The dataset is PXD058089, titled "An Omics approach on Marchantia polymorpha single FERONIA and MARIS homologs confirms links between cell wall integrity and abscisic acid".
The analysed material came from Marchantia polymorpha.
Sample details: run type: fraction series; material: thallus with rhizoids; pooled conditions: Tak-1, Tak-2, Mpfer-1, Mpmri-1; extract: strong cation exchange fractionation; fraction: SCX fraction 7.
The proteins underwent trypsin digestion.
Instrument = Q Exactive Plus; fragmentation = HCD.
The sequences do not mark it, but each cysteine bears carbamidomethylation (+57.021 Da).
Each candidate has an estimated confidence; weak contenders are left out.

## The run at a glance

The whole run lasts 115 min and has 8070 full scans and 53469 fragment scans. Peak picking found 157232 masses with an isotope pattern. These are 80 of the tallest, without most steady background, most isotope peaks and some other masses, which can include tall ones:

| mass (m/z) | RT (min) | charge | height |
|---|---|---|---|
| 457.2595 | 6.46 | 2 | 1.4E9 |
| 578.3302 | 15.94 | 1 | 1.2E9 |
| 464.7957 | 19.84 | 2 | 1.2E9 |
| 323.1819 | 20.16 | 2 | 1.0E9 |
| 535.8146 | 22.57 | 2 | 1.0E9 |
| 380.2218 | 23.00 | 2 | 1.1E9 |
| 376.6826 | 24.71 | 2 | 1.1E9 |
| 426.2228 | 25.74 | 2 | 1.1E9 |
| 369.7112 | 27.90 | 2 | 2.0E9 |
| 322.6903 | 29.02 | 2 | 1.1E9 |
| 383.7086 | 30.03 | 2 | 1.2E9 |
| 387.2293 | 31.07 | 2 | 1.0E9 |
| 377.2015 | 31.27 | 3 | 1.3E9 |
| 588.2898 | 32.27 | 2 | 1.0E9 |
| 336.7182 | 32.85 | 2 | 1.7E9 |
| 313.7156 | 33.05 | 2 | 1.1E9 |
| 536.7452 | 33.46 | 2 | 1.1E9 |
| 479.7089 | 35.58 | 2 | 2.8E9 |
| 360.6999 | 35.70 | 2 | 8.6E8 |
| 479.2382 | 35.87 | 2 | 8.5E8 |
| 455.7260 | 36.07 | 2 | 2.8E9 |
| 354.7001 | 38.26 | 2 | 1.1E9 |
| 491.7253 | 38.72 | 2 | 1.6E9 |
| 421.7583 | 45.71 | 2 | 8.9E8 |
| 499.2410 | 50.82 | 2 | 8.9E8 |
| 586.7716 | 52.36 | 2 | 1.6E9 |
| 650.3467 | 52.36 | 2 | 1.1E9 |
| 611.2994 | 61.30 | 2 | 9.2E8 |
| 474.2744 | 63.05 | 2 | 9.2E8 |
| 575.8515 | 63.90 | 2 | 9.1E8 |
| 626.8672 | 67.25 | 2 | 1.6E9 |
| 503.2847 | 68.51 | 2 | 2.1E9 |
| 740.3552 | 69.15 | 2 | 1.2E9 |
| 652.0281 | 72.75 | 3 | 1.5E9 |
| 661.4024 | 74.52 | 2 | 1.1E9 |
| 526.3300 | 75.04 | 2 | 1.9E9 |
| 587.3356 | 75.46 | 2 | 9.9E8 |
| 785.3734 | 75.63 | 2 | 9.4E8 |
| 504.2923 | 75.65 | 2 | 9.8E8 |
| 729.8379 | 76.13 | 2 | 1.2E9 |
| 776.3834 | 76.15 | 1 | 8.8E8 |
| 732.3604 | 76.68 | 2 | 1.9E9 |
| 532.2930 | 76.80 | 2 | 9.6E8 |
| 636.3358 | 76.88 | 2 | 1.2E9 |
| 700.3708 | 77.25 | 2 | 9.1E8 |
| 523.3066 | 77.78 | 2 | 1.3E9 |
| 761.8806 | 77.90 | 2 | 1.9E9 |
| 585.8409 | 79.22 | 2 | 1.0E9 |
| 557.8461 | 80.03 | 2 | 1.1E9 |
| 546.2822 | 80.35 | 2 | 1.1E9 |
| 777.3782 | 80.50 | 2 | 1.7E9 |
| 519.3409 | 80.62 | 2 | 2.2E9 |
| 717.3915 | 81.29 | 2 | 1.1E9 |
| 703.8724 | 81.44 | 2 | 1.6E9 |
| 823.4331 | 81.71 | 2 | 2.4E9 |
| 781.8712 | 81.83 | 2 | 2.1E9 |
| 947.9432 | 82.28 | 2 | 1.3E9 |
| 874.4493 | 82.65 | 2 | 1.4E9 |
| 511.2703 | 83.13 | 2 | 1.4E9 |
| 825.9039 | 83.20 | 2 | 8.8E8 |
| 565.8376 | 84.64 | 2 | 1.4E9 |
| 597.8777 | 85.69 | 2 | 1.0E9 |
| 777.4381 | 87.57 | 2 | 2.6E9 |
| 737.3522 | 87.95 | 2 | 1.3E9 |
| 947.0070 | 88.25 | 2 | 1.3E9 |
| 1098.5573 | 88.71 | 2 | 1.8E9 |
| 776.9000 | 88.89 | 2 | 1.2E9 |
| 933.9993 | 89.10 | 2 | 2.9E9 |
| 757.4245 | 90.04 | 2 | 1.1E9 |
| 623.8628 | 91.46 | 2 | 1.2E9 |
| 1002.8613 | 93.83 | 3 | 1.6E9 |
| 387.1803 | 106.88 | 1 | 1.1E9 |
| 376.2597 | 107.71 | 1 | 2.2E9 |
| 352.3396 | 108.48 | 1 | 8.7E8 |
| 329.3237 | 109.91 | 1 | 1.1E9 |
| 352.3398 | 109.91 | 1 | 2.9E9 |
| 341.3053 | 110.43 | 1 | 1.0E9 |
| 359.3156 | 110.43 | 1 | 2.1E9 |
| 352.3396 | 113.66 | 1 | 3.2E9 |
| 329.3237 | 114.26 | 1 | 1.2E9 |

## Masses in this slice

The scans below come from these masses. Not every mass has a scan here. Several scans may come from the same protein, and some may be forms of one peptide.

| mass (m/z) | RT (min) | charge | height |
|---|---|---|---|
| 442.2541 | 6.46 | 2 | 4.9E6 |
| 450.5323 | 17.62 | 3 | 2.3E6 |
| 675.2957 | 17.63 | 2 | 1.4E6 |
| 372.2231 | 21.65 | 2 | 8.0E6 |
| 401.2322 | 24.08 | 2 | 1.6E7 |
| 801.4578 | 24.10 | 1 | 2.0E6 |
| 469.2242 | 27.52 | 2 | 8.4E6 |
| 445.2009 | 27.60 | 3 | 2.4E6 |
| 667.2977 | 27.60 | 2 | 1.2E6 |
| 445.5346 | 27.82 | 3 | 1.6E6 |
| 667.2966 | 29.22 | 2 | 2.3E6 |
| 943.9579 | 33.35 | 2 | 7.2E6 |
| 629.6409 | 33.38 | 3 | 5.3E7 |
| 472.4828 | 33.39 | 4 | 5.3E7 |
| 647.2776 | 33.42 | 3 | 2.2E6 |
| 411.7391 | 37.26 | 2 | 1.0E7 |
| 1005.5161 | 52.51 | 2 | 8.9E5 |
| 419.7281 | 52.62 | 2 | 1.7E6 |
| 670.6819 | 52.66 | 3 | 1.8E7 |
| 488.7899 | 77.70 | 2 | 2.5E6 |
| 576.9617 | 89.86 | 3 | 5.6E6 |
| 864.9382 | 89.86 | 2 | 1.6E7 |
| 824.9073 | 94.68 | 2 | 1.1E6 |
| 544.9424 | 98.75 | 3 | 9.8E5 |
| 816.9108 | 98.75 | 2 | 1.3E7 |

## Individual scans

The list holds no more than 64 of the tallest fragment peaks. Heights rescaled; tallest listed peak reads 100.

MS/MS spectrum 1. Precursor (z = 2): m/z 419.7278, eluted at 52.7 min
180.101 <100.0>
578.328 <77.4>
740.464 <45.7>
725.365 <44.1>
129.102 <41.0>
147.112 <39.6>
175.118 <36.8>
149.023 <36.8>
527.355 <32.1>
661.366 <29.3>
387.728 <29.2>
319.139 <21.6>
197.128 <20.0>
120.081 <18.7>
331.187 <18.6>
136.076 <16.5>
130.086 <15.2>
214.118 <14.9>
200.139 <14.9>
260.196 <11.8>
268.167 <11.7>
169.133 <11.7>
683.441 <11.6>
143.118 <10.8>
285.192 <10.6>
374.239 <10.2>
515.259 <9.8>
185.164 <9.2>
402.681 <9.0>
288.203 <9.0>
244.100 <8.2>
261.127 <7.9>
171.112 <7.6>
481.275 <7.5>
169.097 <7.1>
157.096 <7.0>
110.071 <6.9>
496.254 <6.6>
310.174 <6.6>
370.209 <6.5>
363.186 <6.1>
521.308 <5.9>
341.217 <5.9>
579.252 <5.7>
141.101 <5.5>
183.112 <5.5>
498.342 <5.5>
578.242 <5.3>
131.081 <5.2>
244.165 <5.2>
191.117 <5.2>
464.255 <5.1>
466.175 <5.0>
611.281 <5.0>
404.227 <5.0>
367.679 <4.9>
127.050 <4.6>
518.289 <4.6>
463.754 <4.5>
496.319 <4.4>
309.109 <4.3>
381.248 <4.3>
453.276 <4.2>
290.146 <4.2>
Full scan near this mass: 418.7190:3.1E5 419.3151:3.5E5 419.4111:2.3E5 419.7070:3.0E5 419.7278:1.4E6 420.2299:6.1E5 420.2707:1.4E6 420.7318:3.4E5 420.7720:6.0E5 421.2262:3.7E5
Identified fragments: 147.112 [y1 +K]; 260.196 [y2 +I]; 374.239 [y3 +N]; 521.308 [y4 +F]; 578.328 [y5 +G]; 725.365 [y6 +M(+15.99)]; 363.186 [y6++]; 261.127 [b2 +LM(+15.99)]; 129.102 [y1-H2O]; 130.086 [y1-NH3]; 661.366 [y6-CH4SO]; 331.187 [y6-CH4SO++]; 197.128 [b2-CH4SO]; 515.259 [b5-CH4SO]; 387.728 [p-CH4SO++]; 319.139 [internal-GFN]; 466.175 [internal-M(+15.99)GFN]; 120.081 [imm. F]
Proposed peptides: {"LM(+15.99)GFNIK": "99%"}
Probably co-isolated: VGGVPAVLK/2 at m/z 420.27, with 157.096 [b2]; 214.118 [b3]; 481.275 [b6]; 527.355 [y5]; 683.441 [y7]; 740.464 [y8]

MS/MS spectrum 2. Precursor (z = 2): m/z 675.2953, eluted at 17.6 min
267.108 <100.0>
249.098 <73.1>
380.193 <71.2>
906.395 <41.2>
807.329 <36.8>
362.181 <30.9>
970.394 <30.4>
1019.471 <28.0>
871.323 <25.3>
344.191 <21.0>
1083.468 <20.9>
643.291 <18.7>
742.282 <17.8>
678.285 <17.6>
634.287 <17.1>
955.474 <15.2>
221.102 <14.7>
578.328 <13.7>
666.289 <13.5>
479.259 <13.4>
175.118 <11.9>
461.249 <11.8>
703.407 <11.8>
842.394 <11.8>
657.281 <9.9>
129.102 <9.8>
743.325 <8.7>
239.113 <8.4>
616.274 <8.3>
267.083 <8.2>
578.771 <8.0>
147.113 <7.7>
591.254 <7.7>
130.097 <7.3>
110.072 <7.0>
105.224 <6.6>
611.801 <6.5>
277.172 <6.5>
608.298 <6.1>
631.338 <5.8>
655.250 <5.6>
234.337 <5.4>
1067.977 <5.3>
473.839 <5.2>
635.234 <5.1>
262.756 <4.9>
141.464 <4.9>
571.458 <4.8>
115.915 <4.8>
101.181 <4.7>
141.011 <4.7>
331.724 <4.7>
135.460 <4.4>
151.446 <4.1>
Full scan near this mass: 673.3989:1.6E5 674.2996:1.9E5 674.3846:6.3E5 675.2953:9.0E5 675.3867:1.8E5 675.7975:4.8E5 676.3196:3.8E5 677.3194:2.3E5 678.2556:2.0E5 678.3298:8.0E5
Identified fragments: 175.118 [y1 +R]; 655.250 [y5]; 742.282 [y6 +S]; 871.323 [y7 +E]; 970.394 [y8 +V]; 1083.468 [y9 +L]; 267.108 [b2 +EH]; 380.193 [b3 +L]; 479.259 [b4 +V]; 608.298 [b5 +E]; 591.254 [y5-CH4SO]; 678.285 [y6-CH4SO]; 807.329 [y7-CH4SO]; 906.395 [y8-CH4SO]; 1019.471 [y9-CH4SO]; 249.098 [b2-H2O]; 362.181 [b3-H2O]; 461.249 [b4-H2O]; 239.113 [a2]; 643.291 [p-CH4SO++]; 666.289 [p-H2O++]; 110.072 [imm. H]
Proposed peptides: {"EHLVESGM(+15.99)EM(+15.99)R": "99%"}

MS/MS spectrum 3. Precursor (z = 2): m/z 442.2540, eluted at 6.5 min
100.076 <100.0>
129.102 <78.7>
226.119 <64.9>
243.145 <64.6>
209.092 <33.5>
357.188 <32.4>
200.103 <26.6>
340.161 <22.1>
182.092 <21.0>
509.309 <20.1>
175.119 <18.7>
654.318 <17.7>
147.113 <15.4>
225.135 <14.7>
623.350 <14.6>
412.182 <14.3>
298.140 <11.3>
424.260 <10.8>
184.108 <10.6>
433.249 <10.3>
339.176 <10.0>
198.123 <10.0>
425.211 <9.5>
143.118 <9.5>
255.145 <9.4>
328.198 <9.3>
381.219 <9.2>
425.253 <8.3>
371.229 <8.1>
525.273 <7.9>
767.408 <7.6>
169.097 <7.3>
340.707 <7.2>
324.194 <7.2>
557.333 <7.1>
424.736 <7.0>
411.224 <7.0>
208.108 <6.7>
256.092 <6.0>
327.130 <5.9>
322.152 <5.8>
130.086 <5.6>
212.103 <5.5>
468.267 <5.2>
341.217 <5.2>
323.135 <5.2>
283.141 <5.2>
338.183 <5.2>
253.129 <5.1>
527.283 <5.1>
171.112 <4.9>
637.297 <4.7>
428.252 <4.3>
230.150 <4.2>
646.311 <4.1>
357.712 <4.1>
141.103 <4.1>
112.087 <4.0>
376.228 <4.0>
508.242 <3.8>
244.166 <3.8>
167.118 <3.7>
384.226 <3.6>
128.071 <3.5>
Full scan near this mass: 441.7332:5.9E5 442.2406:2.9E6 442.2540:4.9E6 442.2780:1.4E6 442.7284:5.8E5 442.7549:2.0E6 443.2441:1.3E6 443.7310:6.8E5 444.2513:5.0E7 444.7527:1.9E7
Identified fragments: no ion series assigned
Proposed peptides: not identified

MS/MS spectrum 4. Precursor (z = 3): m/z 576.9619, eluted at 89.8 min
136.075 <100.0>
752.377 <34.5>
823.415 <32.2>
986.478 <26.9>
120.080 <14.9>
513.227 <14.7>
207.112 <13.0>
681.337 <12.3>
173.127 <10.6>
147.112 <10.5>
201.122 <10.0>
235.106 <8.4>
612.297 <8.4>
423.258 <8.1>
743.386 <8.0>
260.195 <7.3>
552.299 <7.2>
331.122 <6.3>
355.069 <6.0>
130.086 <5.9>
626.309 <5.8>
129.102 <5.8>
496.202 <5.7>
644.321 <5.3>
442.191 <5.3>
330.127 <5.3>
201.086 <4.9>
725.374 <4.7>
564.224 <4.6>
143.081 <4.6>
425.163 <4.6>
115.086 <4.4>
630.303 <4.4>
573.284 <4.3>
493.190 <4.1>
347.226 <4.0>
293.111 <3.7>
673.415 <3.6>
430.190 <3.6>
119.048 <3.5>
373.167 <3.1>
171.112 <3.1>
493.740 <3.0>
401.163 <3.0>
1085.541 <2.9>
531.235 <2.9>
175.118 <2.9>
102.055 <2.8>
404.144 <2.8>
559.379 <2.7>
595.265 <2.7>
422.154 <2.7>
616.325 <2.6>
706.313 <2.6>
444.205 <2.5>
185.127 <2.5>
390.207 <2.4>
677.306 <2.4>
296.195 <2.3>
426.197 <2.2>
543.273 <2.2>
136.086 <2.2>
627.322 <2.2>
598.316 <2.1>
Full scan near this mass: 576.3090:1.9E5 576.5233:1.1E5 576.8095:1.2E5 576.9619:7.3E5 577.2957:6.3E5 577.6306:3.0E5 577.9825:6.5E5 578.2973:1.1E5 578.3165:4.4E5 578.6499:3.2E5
Identified fragments: 147.112 [y1 +K]; 260.195 [y2 +L]; 423.258 [y3 +Y]; 552.299 [y4 +E]; 681.337 [y5 +E]; 752.377 [y6 +A]; 823.415 [y7 +A]; 986.478 [y8 +Y]; 493.740 [y8++]; 1085.541 [y9 +V]; 543.273 [y9++]; 201.122 [b2 +IS]; 573.284 [b6]; 644.321 [b7 +A]; 743.386 [b8 +V]; 129.102 [y1-H2O]; 130.086 [y1-NH3]; 296.195 [b3-H2O]; 626.309 [b7-H2O]; 725.374 [b8-H2O]; 173.127 [a2]; 616.325 [a7]; 115.086 [internal-AA-CO]; 143.081 [internal-AA]; 171.112 [internal-IG]; 201.086 [internal-AE]; 207.112 [internal-YA-CO]; 235.106 [internal-YA]; 293.111 [internal-EY]; 330.127 [internal-AEE]; 331.122 [internal-GSDA]; 373.167 [internal-IGSD]; 401.163 [internal-AAEE]; 404.144 [internal-EEY-H2O]; 422.154 [internal-EEY]; 493.190 [internal-AEEY]; 102.055 [imm. E]; 136.075 [imm. Y]
Proposed peptides: {"ISIGSDAVYAAEEYLK": "99%"}

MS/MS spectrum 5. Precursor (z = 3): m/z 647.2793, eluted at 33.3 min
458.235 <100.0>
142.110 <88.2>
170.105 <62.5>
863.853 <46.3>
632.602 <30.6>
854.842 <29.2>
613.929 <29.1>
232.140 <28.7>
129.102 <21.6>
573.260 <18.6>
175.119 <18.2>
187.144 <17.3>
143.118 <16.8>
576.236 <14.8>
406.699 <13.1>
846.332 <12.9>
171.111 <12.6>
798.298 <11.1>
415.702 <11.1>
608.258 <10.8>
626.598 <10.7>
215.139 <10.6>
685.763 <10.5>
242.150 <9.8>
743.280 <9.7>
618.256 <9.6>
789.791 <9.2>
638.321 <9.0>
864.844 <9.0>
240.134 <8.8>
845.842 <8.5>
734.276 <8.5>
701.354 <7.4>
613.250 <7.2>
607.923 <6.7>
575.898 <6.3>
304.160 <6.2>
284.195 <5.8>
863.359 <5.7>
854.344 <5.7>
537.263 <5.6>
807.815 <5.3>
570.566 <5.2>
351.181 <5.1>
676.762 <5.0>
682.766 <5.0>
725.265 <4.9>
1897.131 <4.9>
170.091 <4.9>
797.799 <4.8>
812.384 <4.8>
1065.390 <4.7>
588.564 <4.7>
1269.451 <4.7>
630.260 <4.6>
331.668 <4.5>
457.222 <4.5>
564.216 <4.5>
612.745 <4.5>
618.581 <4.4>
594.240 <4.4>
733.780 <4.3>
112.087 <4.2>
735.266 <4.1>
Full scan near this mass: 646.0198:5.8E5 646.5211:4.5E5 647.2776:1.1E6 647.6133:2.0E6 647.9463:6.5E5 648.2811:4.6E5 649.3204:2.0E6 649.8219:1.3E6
Identified fragments: 175.119 [y1 +R]; 232.140 [y2 +G]; 458.235 [y4 +PE]; 573.260 [y5 +D]; 701.354 [y6 +K]; 351.181 [y6++]; 415.702 [y7++ +E]; 537.263 [y9++ +KD]; 575.898 [y15+++]; 215.139 [b2 +TL]; 854.842 [b15++]; 812.384 [y7-H2O]; 406.699 [y7-H2O++]; 797.799 [y14-H2O++]; 798.298 [y14-NH3++]; 854.344 [y15-H2O++]; 845.842 [b15-H2O++]; 846.332 [b15-NH3++]; 187.144 [a2]; 112.087 [imm. R-NH3]
Proposed peptides: {"TLLQDGADKDEKDPEGR with an iron(III) ion in place of three protons (+52.911 Da) (unlocalised)": "90%"}

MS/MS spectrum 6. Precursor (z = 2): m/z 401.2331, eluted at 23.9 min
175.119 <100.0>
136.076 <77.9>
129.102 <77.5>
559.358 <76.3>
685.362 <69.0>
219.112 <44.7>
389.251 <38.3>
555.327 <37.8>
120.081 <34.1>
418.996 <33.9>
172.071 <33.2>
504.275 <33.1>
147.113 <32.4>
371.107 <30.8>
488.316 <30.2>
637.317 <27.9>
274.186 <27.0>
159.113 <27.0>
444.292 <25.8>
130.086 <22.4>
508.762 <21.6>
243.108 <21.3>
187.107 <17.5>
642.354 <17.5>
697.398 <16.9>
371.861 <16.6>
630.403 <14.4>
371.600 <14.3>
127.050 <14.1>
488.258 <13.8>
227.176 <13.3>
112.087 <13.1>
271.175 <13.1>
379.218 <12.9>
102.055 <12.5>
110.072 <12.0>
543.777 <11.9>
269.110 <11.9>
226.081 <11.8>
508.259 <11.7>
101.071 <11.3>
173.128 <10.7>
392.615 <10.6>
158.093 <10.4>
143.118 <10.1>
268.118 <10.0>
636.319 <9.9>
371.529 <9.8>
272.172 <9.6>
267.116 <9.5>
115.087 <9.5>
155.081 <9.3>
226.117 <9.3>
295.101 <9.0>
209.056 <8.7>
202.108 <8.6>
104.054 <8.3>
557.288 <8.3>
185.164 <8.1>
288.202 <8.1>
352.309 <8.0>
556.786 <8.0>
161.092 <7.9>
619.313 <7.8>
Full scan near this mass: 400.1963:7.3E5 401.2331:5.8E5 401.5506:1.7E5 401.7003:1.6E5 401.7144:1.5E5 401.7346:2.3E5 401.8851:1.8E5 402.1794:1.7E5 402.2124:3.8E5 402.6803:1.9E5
Identified fragments: 175.119 [y1 +R]; 288.202 [y2 +L]; 389.251 [y3 +T]; 488.316 [y4 +V]; 559.358 [y5 +A]; 172.071 [b2 +NG]; 243.108 [b3 +A]; 158.093 [y1-NH3]; 271.175 [y2-NH3]; 226.081 [b3-NH3]; 112.087 [imm. R-NH3]
Proposed peptides: {"NGAAVTLR": "99%"}

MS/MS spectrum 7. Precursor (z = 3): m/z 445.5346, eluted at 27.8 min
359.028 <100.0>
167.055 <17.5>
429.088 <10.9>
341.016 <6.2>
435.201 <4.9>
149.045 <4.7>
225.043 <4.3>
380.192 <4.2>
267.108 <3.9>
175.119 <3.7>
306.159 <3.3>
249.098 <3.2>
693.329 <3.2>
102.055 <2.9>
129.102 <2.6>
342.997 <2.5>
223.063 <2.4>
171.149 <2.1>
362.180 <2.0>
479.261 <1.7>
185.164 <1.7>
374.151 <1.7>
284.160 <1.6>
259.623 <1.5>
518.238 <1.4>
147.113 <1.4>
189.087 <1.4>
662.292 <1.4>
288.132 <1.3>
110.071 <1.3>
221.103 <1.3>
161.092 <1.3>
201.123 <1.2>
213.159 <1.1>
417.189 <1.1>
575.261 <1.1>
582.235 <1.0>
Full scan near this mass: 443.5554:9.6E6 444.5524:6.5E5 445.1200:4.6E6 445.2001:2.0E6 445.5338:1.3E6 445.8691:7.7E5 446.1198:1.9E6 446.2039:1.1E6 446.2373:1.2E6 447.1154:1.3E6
Identified fragments: 175.119 [y1 +R]; 306.159 [y2 +M]; 435.201 [y3 +E]; 582.235 [y4 +M(+15.99)]; 267.108 [b2 +EH]; 380.192 [b3 +L]; 479.261 [b4 +V]; 417.189 [y3-H2O]; 518.238 [y4-CH4SO]; 575.261 [y5-CH4SO]; 662.292 [y6-CH4SO]; 249.098 [b2-H2O]; 362.180 [b3-H2O]; 102.055 [a1]; 110.071 [imm. H]
Proposed peptides: {"EHLVESGM(+15.99)EMR with an M+1 precursor": "99%"}

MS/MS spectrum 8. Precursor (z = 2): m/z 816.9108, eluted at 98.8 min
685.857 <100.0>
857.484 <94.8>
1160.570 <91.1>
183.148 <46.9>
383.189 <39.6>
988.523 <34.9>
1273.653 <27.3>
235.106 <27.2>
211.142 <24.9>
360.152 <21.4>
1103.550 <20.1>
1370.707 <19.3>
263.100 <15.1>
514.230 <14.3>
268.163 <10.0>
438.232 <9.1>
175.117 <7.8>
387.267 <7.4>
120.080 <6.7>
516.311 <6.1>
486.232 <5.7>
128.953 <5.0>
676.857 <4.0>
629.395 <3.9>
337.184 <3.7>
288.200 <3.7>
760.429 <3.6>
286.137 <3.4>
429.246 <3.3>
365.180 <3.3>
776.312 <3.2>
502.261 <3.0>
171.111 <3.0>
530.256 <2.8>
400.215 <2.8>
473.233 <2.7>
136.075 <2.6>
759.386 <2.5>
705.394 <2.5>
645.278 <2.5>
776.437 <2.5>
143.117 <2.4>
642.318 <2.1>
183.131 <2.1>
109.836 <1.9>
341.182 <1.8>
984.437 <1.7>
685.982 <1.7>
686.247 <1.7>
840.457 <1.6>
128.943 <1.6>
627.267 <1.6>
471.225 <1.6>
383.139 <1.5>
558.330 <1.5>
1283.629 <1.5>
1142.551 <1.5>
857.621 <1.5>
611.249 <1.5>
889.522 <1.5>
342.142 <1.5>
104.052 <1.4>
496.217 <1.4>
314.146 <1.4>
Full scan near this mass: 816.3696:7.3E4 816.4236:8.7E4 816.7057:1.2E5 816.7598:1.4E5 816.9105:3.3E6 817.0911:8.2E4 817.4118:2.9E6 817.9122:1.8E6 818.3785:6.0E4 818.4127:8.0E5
Identified fragments: 175.117 [y1 +R]; 288.200 [y2 +L]; 387.267 [y3 +V]; 516.311 [y4 +E]; 629.395 [y5 +L]; 760.429 [y6 +M]; 857.484 [y7 +P]; 429.246 [y7++]; 988.523 [y8 +M]; 1103.550 [y9 +D]; 1160.570 [y10 +G]; 1273.653 [y11 +L]; 1370.707 [y12 +P]; 685.857 [y12++]; 759.386 [y13++ +F]; 263.100 [b2 +DF]; 360.152 [b3 +P]; 473.233 [b4 +L]; 530.256 [b5 +G]; 645.278 [b6 +D]; 840.457 [y7-NH3]; 1142.551 [y10-H2O]; 676.857 [y12-H2O++]; 342.142 [b3-H2O]; 627.267 [b6-H2O]; 235.106 [a2]; 502.261 [a5]; 143.117 [internal-LG-CO]; 171.111 [internal-LG]; 183.148 [internal-PL-CO]; 211.142 [internal-PL]; 268.163 [internal-PLG]; 286.137 [internal-LGD]; 383.189 [internal-PLGD]; 471.225 [internal-PMLE]; 514.230 [internal-PLGDM]; 104.052 [imm. M]; 120.080 [imm. F]
Proposed peptides: {"DFPLGDMPMLEVLR": "99%"}

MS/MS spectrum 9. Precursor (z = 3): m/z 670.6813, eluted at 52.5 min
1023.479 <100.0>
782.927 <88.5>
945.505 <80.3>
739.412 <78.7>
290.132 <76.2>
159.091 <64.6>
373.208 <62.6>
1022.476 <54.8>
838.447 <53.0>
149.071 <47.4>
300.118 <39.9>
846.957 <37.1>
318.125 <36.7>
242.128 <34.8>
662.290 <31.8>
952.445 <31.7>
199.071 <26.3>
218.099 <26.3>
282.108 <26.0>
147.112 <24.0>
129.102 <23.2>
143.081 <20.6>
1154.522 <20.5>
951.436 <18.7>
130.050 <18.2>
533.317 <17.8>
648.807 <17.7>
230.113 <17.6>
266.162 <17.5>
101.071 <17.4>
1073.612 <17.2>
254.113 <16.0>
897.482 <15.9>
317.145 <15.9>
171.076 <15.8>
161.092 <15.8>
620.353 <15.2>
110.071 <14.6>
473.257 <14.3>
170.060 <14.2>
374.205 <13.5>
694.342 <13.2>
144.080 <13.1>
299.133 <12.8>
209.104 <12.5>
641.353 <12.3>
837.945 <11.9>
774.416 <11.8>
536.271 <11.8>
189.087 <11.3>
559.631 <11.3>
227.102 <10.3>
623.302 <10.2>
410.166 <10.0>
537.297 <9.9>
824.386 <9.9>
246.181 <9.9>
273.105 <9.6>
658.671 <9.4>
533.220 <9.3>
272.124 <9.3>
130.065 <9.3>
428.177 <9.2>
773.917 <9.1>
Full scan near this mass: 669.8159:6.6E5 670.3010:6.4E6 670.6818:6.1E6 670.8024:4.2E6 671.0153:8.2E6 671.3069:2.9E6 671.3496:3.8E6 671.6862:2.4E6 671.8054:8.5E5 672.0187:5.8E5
Identified fragments: 147.112 [y1 +K]; 246.181 [y2 +V]; 374.205 [y6++]; 945.505 [y8 +PT]; 473.257 [y8++]; 641.353 [y11++ +AHK]; 739.412 [y13++ +PV]; 782.927 [y14++ +S]; 846.957 [y15++ +Q]; 897.482 [y16++ +T]; 130.050 [b1 +(+42.01)-S]; 318.125 [b3 +ST]; 533.220 [b5 +QS]; 129.102 [y1-H2O]; 773.917 [y14-H2O++]; 774.416 [y14-NH3++]; 837.945 [y15-H2O++]; 838.447 [y15-NH3++]; 199.071 [b2-H2O]; 300.118 [b3-H2O]; 428.177 [b4-H2O]; 189.087 [a2]; 290.132 [a3]; 209.104 [internal-AH]; 230.113 [internal-TQ]; 266.162 [internal-HK]; 299.133 [internal-STQ-H2O]; 317.145 [internal-STQ]; 533.317 [internal-PVAHK]; 101.071 [imm. Q]; 110.071 [imm. H]
Proposed peptides: {"(+42.01)-SSTQSPVAHKPTIMEQVK": "99%"}
Probably co-isolated: WMAGAEASYPEK/2 at m/z 670.30, with 373.208 [y3]; 536.271 [y4]; 623.302 [y5]; 694.342 [y6]; 951.436 [y9]; 1022.476 [y10]

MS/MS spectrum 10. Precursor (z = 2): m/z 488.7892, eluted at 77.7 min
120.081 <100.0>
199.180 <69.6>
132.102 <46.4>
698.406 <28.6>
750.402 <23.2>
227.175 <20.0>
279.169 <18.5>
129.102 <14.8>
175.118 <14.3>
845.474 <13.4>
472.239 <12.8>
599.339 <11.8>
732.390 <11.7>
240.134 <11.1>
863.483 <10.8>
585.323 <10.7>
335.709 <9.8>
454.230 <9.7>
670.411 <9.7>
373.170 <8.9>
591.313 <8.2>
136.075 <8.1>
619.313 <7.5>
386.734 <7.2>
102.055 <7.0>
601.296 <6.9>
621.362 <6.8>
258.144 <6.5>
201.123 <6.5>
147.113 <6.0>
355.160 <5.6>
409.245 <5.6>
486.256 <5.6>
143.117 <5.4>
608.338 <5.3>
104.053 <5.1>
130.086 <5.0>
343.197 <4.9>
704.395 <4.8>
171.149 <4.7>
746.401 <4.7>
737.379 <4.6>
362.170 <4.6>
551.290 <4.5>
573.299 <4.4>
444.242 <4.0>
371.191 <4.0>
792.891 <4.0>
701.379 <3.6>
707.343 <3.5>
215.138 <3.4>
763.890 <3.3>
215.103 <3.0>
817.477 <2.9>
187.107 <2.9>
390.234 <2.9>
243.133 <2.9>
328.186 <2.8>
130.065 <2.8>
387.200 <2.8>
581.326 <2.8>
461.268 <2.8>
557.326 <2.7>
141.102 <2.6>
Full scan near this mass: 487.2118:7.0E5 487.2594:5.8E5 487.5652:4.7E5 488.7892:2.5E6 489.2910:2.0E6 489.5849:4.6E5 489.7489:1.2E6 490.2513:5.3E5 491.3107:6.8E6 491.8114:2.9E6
Identified fragments: 132.102 [y1 +L]; 279.169 [y2 +F]; 621.362 [y5 +KDV]; 750.402 [y6 +E]; 863.483 [y7 +L]; 227.175 [b2 +LL]; 599.339 [b5 +EKD]; 698.406 [b6 +V]; 845.474 [b7 +F]; 732.390 [y6-H2O]; 581.326 [b5-H2O]; 199.180 [a2]; 670.411 [a6]; 817.477 [a7]; 187.107 [internal-DV-CO]; 215.103 [internal-DV]; 215.138 [internal-LE-CO]; 240.134 [internal-EK-H2O]; 243.133 [internal-LE]; 258.144 [internal-EK]; 343.197 [internal-KDV]; 355.160 [internal-EKD-H2O]; 362.170 [internal-DVF]; 373.170 [internal-EKD]; 472.239 [internal-EKDV]; 486.256 [internal-LEKD]; 102.055 [imm. E]; 120.081 [imm. F]
Proposed peptides: {"LLEKDVFL": "99%"}
Probably co-isolated: IQAGEMVEFASGVK/3 at m/z 489.25, with 147.113 [y1]; 390.234 [y4]; 461.268 [y5]; 608.338 [y6]; 737.379 [y7]

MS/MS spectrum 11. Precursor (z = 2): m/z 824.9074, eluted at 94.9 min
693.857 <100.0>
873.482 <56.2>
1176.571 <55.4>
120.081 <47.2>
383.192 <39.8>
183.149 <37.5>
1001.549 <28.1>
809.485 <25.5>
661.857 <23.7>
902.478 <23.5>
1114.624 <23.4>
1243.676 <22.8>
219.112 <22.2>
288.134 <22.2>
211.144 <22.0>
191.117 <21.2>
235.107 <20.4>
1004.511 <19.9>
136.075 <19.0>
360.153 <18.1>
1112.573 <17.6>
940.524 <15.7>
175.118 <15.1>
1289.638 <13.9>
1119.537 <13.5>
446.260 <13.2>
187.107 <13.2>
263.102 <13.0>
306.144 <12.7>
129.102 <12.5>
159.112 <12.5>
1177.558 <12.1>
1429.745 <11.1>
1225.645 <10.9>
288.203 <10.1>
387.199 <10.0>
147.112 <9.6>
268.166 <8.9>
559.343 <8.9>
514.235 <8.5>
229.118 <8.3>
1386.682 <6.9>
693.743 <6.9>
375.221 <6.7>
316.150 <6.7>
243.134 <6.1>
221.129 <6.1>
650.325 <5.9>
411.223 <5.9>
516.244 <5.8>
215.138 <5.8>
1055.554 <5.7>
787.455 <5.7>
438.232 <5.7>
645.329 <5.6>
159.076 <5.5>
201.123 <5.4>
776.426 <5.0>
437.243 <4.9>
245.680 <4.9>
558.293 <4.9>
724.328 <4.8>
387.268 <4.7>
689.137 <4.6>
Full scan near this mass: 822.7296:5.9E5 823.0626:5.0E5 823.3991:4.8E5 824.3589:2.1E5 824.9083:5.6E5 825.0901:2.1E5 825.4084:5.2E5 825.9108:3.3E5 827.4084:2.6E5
Relative to scan 8, the neutral mass is about 15.99 Da heavier. The peaks in common include that scan's b2, b3, y1, y2 and y3. Shifted by that mass, divided by the ion's charge: that scan's y6 to 776.426, y7 to 873.482, y7++ to 437.243, y8 to 1004.511, y9 to 1119.537.
Identified fragments: 175.118 [y1 +R]; 288.203 [y2 +L]; 387.268 [y3 +V]; 776.426 [y6 +M(+15.99)LE]; 873.482 [y7 +P]; 437.243 [y7++]; 1004.511 [y8 +M]; 1119.537 [y9 +D]; 1176.571 [y10 +G]; 1289.638 [y11 +L]; 645.329 [y11++]; 1386.682 [y12 +P]; 693.857 [y12++]; 263.102 [b2 +DF]; 360.153 [b3 +P]; 809.485 [y7-CH4SO]; 940.524 [y8-CH4SO]; 1055.554 [y9-CH4SO]; 1112.573 [y10-CH4SO]; 1225.645 [y11-CH4SO]; 661.857 [y12-CH4SO++]; 235.107 [a2]; 268.166 [internal-PLG]; 383.192 [internal-PLGD]; 120.081 [imm. F]
Proposed peptides: {"DFPLGDMPM(+15.99)LEVLR": "99%"}
Probably co-isolated: FASVELVDEVIALDK/2 at m/z 824.44, with 147.112 [y1]; 219.112 [b2]; 306.144 [b3]; 375.221 [y3]; 446.260 [y4]; 559.343 [y5]; 787.455 [y7]; 902.478 [y8]; 1001.549 [y9]; 1114.624 [y10]; 1243.676 [y11]

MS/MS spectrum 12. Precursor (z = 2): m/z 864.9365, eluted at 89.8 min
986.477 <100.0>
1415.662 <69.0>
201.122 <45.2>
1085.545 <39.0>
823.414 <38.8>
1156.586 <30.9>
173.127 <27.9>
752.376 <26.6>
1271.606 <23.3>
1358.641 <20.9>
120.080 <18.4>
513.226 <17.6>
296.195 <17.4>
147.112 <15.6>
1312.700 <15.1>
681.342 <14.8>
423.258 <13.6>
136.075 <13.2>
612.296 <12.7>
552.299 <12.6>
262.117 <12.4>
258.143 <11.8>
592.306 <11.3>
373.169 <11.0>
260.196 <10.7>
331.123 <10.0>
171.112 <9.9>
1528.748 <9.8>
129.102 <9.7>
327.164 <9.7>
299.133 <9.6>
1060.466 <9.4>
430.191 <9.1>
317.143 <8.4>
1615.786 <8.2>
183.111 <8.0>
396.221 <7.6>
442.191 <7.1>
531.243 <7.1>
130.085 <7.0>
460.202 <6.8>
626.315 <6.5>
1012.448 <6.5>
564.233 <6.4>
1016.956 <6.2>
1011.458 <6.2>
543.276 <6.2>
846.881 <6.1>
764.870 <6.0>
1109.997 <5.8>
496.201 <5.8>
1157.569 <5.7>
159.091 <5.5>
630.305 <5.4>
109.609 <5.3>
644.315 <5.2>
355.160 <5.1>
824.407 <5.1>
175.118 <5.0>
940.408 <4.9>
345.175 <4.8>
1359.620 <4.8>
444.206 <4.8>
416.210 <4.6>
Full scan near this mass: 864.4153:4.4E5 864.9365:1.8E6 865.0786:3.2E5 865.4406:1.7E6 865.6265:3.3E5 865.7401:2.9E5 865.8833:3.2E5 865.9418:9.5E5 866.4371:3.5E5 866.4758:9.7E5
Same neutral mass as scan 4, in a different charge state and at about the same time. The peaks in common include that scan's y3, y4, y5, y6, y7, y8, y9 and y9++.
Identified fragments: 147.112 [y1 +K]; 260.196 [y2 +L]; 423.258 [y3 +Y]; 552.299 [y4 +E]; 681.342 [y5 +E]; 752.376 [y6 +A]; 823.414 [y7 +A]; 986.477 [y8 +Y]; 1085.545 [y9 +V]; 543.276 [y9++]; 1156.586 [y10 +A]; 1271.606 [y11 +D]; 1358.641 [y12 +S]; 1415.662 [y13 +G]; 1528.748 [y14 +I]; 764.870 [y14++]; 1615.786 [y15 +S]; 201.122 [b2 +IS]; 644.315 [b7]; 129.102 [y1-H2O]; 130.085 [y1-NH3]; 183.111 [b2-H2O]; 296.195 [b3-H2O]; 626.315 [b7-H2O]; 173.127 [a2]; 171.112 [internal-IG]; 258.143 [internal-SIG]; 331.123 [internal-GSDA]; 345.175 [internal-SIGS]; 373.169 [internal-IGSD]; 136.075 [imm. Y]
Proposed peptides: {"ISIGSDAVYAAEEYLK": "99%"}

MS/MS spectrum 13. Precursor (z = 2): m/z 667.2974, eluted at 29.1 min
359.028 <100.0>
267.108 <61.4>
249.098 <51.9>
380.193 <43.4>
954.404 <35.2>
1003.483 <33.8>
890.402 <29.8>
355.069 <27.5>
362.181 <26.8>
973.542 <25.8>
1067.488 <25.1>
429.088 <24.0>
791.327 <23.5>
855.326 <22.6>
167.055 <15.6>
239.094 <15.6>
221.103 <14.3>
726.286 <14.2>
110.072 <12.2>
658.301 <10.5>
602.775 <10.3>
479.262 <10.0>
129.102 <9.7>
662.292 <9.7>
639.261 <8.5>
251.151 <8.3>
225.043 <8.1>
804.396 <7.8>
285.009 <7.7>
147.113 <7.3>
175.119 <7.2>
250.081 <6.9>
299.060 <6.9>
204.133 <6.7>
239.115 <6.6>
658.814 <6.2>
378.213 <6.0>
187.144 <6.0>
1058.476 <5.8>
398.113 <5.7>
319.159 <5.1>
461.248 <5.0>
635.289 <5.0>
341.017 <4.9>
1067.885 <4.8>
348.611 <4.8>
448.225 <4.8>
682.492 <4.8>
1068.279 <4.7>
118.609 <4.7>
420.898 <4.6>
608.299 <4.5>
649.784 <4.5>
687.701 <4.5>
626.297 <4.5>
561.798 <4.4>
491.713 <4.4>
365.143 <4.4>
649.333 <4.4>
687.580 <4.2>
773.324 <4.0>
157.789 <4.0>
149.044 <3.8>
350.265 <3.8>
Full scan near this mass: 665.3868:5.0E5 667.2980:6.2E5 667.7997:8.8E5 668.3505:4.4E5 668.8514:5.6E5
Compared with scan 2, the neutral mass is about 16.00 Da lighter. The peaks in common include scan 2's b2, b3, b4, b5 and y1. Moved by the same mass: scan 2's y5 to 639.261, y6 to 726.286, y7 to 855.326, y8 to 954.404, y9 to 1067.488.
Identified fragments: 175.119 [y1 +R]; 639.261 [y5]; 726.286 [y6 +S]; 855.326 [y7 +E]; 954.404 [y8 +V]; 1067.488 [y9 +L]; 602.775 [y10++ +H]; 267.108 [b2 +EH]; 380.193 [b3 +L]; 479.262 [b4 +V]; 608.299 [b5 +E]; 662.292 [y6-CH4SO]; 890.402 [y8-CH4SO]; 1003.483 [y9-CH4SO]; 249.098 [b2-H2O]; 362.181 [b3-H2O]; 461.248 [b4-H2O]; 239.115 [a2]; 658.301 [p-H2O++]; 251.151 [internal-HL]; 110.072 [imm. H]
Proposed peptides: {"EHLVESGMEM(+15.99)R": "55%", "EHLVESGM(+15.99)EMR": "40%"}
The fragments leave the site open.

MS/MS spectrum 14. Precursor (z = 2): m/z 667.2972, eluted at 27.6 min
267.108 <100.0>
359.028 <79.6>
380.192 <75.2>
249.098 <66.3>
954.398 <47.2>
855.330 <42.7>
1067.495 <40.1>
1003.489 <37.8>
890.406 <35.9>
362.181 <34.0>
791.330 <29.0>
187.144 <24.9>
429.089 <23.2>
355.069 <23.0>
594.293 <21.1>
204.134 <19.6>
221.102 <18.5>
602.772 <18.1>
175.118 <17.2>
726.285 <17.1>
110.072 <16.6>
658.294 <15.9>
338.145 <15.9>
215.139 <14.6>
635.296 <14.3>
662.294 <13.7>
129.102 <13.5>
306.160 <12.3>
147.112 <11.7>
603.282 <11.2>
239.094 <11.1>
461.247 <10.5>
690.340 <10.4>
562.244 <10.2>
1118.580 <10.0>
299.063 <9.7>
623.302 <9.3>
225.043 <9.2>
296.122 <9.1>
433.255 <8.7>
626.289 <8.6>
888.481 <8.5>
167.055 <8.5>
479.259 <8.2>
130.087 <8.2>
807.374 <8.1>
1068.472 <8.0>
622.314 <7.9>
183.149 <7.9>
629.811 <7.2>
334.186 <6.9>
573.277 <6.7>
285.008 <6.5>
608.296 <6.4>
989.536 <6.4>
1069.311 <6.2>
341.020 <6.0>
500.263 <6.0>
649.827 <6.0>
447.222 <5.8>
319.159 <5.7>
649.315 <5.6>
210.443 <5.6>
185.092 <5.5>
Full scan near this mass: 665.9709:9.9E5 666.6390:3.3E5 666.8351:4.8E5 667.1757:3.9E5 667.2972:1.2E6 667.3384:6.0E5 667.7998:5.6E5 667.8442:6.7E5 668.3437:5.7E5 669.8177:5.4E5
Against scan 2, the neutral mass is about 16.00 Da lighter. Shared peaks include that scan's b2, b3, b4, b5 and y1. Moved by the same mass: scan 2's y6 to 726.285, y7 to 855.330, y8 to 954.398.
Identified fragments: 175.118 [y1 +R]; 306.160 [y2 +M]; 726.285 [y6]; 855.330 [y7 +E]; 954.398 [y8 +V]; 602.772 [y10++ +HL]; 267.108 [b2 +EH]; 380.192 [b3 +L]; 479.259 [b4 +V]; 608.296 [b5 +E]; 662.294 [y6-CH4SO]; 791.330 [y7-CH4SO]; 890.406 [y8-CH4SO]; 1003.489 [y9-CH4SO]; 249.098 [b2-H2O]; 362.181 [b3-H2O]; 461.247 [b4-H2O]; 635.296 [p-CH4SO++]; 658.294 [p-H2O++]; 110.072 [imm. H]
Proposed peptides: {"EHLVESGM(+15.99)EMR": "95%", "EHLVESGMEM(+15.99)R": "5%"}
The fragments leave the site open.

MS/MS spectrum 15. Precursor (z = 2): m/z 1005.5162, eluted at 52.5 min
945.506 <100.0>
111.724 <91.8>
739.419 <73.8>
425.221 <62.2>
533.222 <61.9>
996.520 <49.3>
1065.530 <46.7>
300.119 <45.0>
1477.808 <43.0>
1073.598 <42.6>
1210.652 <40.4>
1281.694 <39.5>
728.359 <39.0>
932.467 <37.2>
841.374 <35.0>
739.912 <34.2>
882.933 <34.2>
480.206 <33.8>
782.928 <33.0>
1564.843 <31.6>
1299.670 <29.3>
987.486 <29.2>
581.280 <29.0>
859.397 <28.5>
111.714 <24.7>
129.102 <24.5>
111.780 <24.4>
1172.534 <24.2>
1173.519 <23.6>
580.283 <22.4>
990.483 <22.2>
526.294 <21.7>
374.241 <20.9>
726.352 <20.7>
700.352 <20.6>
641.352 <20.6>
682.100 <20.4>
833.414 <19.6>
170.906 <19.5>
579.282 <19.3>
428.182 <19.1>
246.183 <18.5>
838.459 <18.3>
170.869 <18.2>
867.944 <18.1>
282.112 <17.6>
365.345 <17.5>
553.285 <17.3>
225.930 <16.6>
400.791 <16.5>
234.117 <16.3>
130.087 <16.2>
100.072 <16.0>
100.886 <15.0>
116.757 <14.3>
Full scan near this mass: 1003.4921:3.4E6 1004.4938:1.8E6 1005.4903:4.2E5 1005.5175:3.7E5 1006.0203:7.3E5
Same neutral mass as scan 9, at another charge and at about the same time. Shared peaks include scan 9's b5, y2, y8, y11++, y13++ and y14++.
Identified fragments: 246.183 [y2 +VK]; 374.241 [y3 +Q]; 945.506 [y8]; 1073.598 [y9 +K]; 1210.652 [y10 +H]; 1281.694 [y11 +A]; 641.352 [y11++]; 1477.808 [y13 +PV]; 739.419 [y13++]; 1564.843 [y14 +S]; 782.928 [y14++]; 533.222 [b5]; 1065.530 [b10]; 882.933 [b16++]; 932.467 [b17++ +V]; 129.102 [y1-H2O]; 130.087 [y1-NH3]; 838.459 [y15-NH3++]; 300.119 [b3-H2O]; 428.182 [b4-H2O]; 996.520 [p-H2O++]
Proposed peptides: {"(+42.01)-SSTQSPVAHKPTIMEQVK": "99%"}

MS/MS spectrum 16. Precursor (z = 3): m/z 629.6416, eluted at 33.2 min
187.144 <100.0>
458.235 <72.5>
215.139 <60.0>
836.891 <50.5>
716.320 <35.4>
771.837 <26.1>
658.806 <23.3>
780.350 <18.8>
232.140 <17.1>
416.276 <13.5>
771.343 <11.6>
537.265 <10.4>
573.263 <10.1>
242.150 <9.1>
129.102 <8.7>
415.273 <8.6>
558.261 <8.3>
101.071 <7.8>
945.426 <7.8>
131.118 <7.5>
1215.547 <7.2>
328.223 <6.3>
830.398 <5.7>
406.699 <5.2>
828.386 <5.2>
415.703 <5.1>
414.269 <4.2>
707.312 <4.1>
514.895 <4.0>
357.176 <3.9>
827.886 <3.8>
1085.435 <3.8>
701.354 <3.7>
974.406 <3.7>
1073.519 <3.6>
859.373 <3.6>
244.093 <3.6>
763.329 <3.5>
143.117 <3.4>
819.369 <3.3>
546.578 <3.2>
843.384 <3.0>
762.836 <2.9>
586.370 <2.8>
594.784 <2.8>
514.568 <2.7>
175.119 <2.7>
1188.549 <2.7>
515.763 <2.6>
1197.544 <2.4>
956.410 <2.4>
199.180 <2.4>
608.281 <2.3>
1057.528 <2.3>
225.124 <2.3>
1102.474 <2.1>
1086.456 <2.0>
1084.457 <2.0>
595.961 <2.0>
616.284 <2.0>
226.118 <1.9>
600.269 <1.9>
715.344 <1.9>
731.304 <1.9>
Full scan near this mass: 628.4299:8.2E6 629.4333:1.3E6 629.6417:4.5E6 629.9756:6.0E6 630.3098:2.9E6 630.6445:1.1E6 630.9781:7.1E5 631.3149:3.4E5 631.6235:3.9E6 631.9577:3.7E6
Relative to scan 5, the neutral mass is about 52.91 Da lighter. The peaks in common include that scan's b2, y1, y2, y4, y5, y6, y7++ and y9++. Shifted by that mass, divided by the ion's charge: that scan's b15++ to 828.386, y15+++ to 558.261.
Identified fragments: 175.119 [y1 +R]; 232.140 [y2 +G]; 458.235 [y4 +PE]; 573.263 [y5 +D]; 701.354 [y6 +K]; 830.398 [y7 +E]; 415.703 [y7++]; 945.426 [y8 +D]; 1073.519 [y9 +K]; 537.265 [y9++]; 1188.549 [y10 +D]; 658.806 [y12++ +GA]; 716.320 [y13++ +D]; 780.350 [y14++ +Q]; 836.891 [y15++ +L]; 558.261 [y15+++]; 595.961 [y16+++ +L]; 215.139 [b2 +TL]; 328.223 [b3 +L]; 715.344 [b13++]; 828.386 [b15++ +PE]; 406.699 [y7-H2O++]; 707.312 [y13-H2O++]; 771.343 [y14-H2O++]; 771.837 [y14-NH3++]; 827.886 [y15-H2O++]; 187.144 [a2]; 242.150 [internal-LQ]; 244.093 [internal-QD]; 357.176 [internal-LQD]; 101.071 [imm. Q]
Proposed peptides: {"TLLQDGADKDEKDPEGR": "99%"}

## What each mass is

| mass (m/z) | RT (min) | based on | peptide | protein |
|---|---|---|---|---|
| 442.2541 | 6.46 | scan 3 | unknown | - |
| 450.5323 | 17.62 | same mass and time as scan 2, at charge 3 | EHLVESGM(+15.99)EM(+15.99)R | Imidazole glycerol phosphate synthase hisHF (A0A176W7H7) |
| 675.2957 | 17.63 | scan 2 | EHLVESGM(+15.99)EM(+15.99)R | Imidazole glycerol phosphate synthase hisHF (A0A176W7H7) |
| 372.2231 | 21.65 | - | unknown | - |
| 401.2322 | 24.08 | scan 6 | NGAAVTLR | Uncharacterized protein (A0A176VXI4) |
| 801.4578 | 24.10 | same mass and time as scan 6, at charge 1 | NGAAVTLR | Uncharacterized protein (A0A176VXI4) |
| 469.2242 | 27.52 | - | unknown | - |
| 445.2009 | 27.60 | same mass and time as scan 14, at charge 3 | EHLVESGM(+15.99)EMR (site uncertain) | Imidazole glycerol phosphate synthase hisHF (A0A176W7H7) |
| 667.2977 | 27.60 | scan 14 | EHLVESGM(+15.99)EMR (site uncertain) | Imidazole glycerol phosphate synthase hisHF (A0A176W7H7) |
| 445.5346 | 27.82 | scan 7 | EHLVESGM(+15.99)EMR with an M+1 precursor | Imidazole glycerol phosphate synthase hisHF (A0A176W7H7) |
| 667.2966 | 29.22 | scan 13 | EHLVESGMEM(+15.99)R (site uncertain) | Imidazole glycerol phosphate synthase hisHF (A0A176W7H7) |
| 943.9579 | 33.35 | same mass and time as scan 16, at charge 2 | TLLQDGADKDEKDPEGR | Uncharacterized protein (A0A176VXI4) |
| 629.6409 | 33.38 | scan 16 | TLLQDGADKDEKDPEGR | Uncharacterized protein (A0A176VXI4) |
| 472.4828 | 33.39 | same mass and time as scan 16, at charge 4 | TLLQDGADKDEKDPEGR | Uncharacterized protein (A0A176VXI4) |
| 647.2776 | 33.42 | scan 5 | TLLQDGADKDEKDPEGR, carrying an iron(III) ion in place of three protons (+52.911 Da) at an undetermined site | Uncharacterized protein (A0A176VXI4) |
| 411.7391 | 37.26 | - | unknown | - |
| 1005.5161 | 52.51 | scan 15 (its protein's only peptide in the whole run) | (+42.01)-SSTQSPVAHKPTIMEQVK | Uncharacterized protein (A0A176WF20) (rests on one peptide) |
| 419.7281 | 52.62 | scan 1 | LM(+15.99)GFNIK | Imidazole glycerol phosphate synthase hisHF (A0A176W7H7) |
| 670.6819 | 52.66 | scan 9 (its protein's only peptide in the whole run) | (+42.01)-SSTQSPVAHKPTIMEQVK | Uncharacterized protein (A0A176WF20) (rests on one peptide) |
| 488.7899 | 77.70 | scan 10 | LLEKDVFL | Uncharacterized protein (A0A176VXI4) |
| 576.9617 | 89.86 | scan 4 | ISIGSDAVYAAEEYLK | Imidazole glycerol phosphate synthase hisHF (A0A176W7H7) |
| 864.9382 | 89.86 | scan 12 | ISIGSDAVYAAEEYLK | Imidazole glycerol phosphate synthase hisHF (A0A176W7H7) |
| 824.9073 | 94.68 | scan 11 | DFPLGDMPM(+15.99)LEVLR | Imidazole glycerol phosphate synthase hisHF (A0A176W7H7) |
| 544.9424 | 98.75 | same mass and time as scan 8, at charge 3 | DFPLGDMPMLEVLR | Imidazole glycerol phosphate synthase hisHF (A0A176W7H7) |
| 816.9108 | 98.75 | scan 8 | DFPLGDMPMLEVLR | Imidazole glycerol phosphate synthase hisHF (A0A176W7H7) |

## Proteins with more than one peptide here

- Scans 1, 2, 4, 7, 8, 11, 12, 13 and 14: 4 peptides of Imidazole glycerol phosphate synthase hisHF (AXG93_2175s1650, A0A176W7H7). These scans cover residues 81-87, 354-367, 411-426 and 587-597 of its 599 residues.
- Scans 5, 6, 10 and 16: 3 peptides of Uncharacterized protein (AXG93_2767s1050, A0A176VXI4). These scans cover residues 240-256, 310-317 and 339-346 of its 346 residues.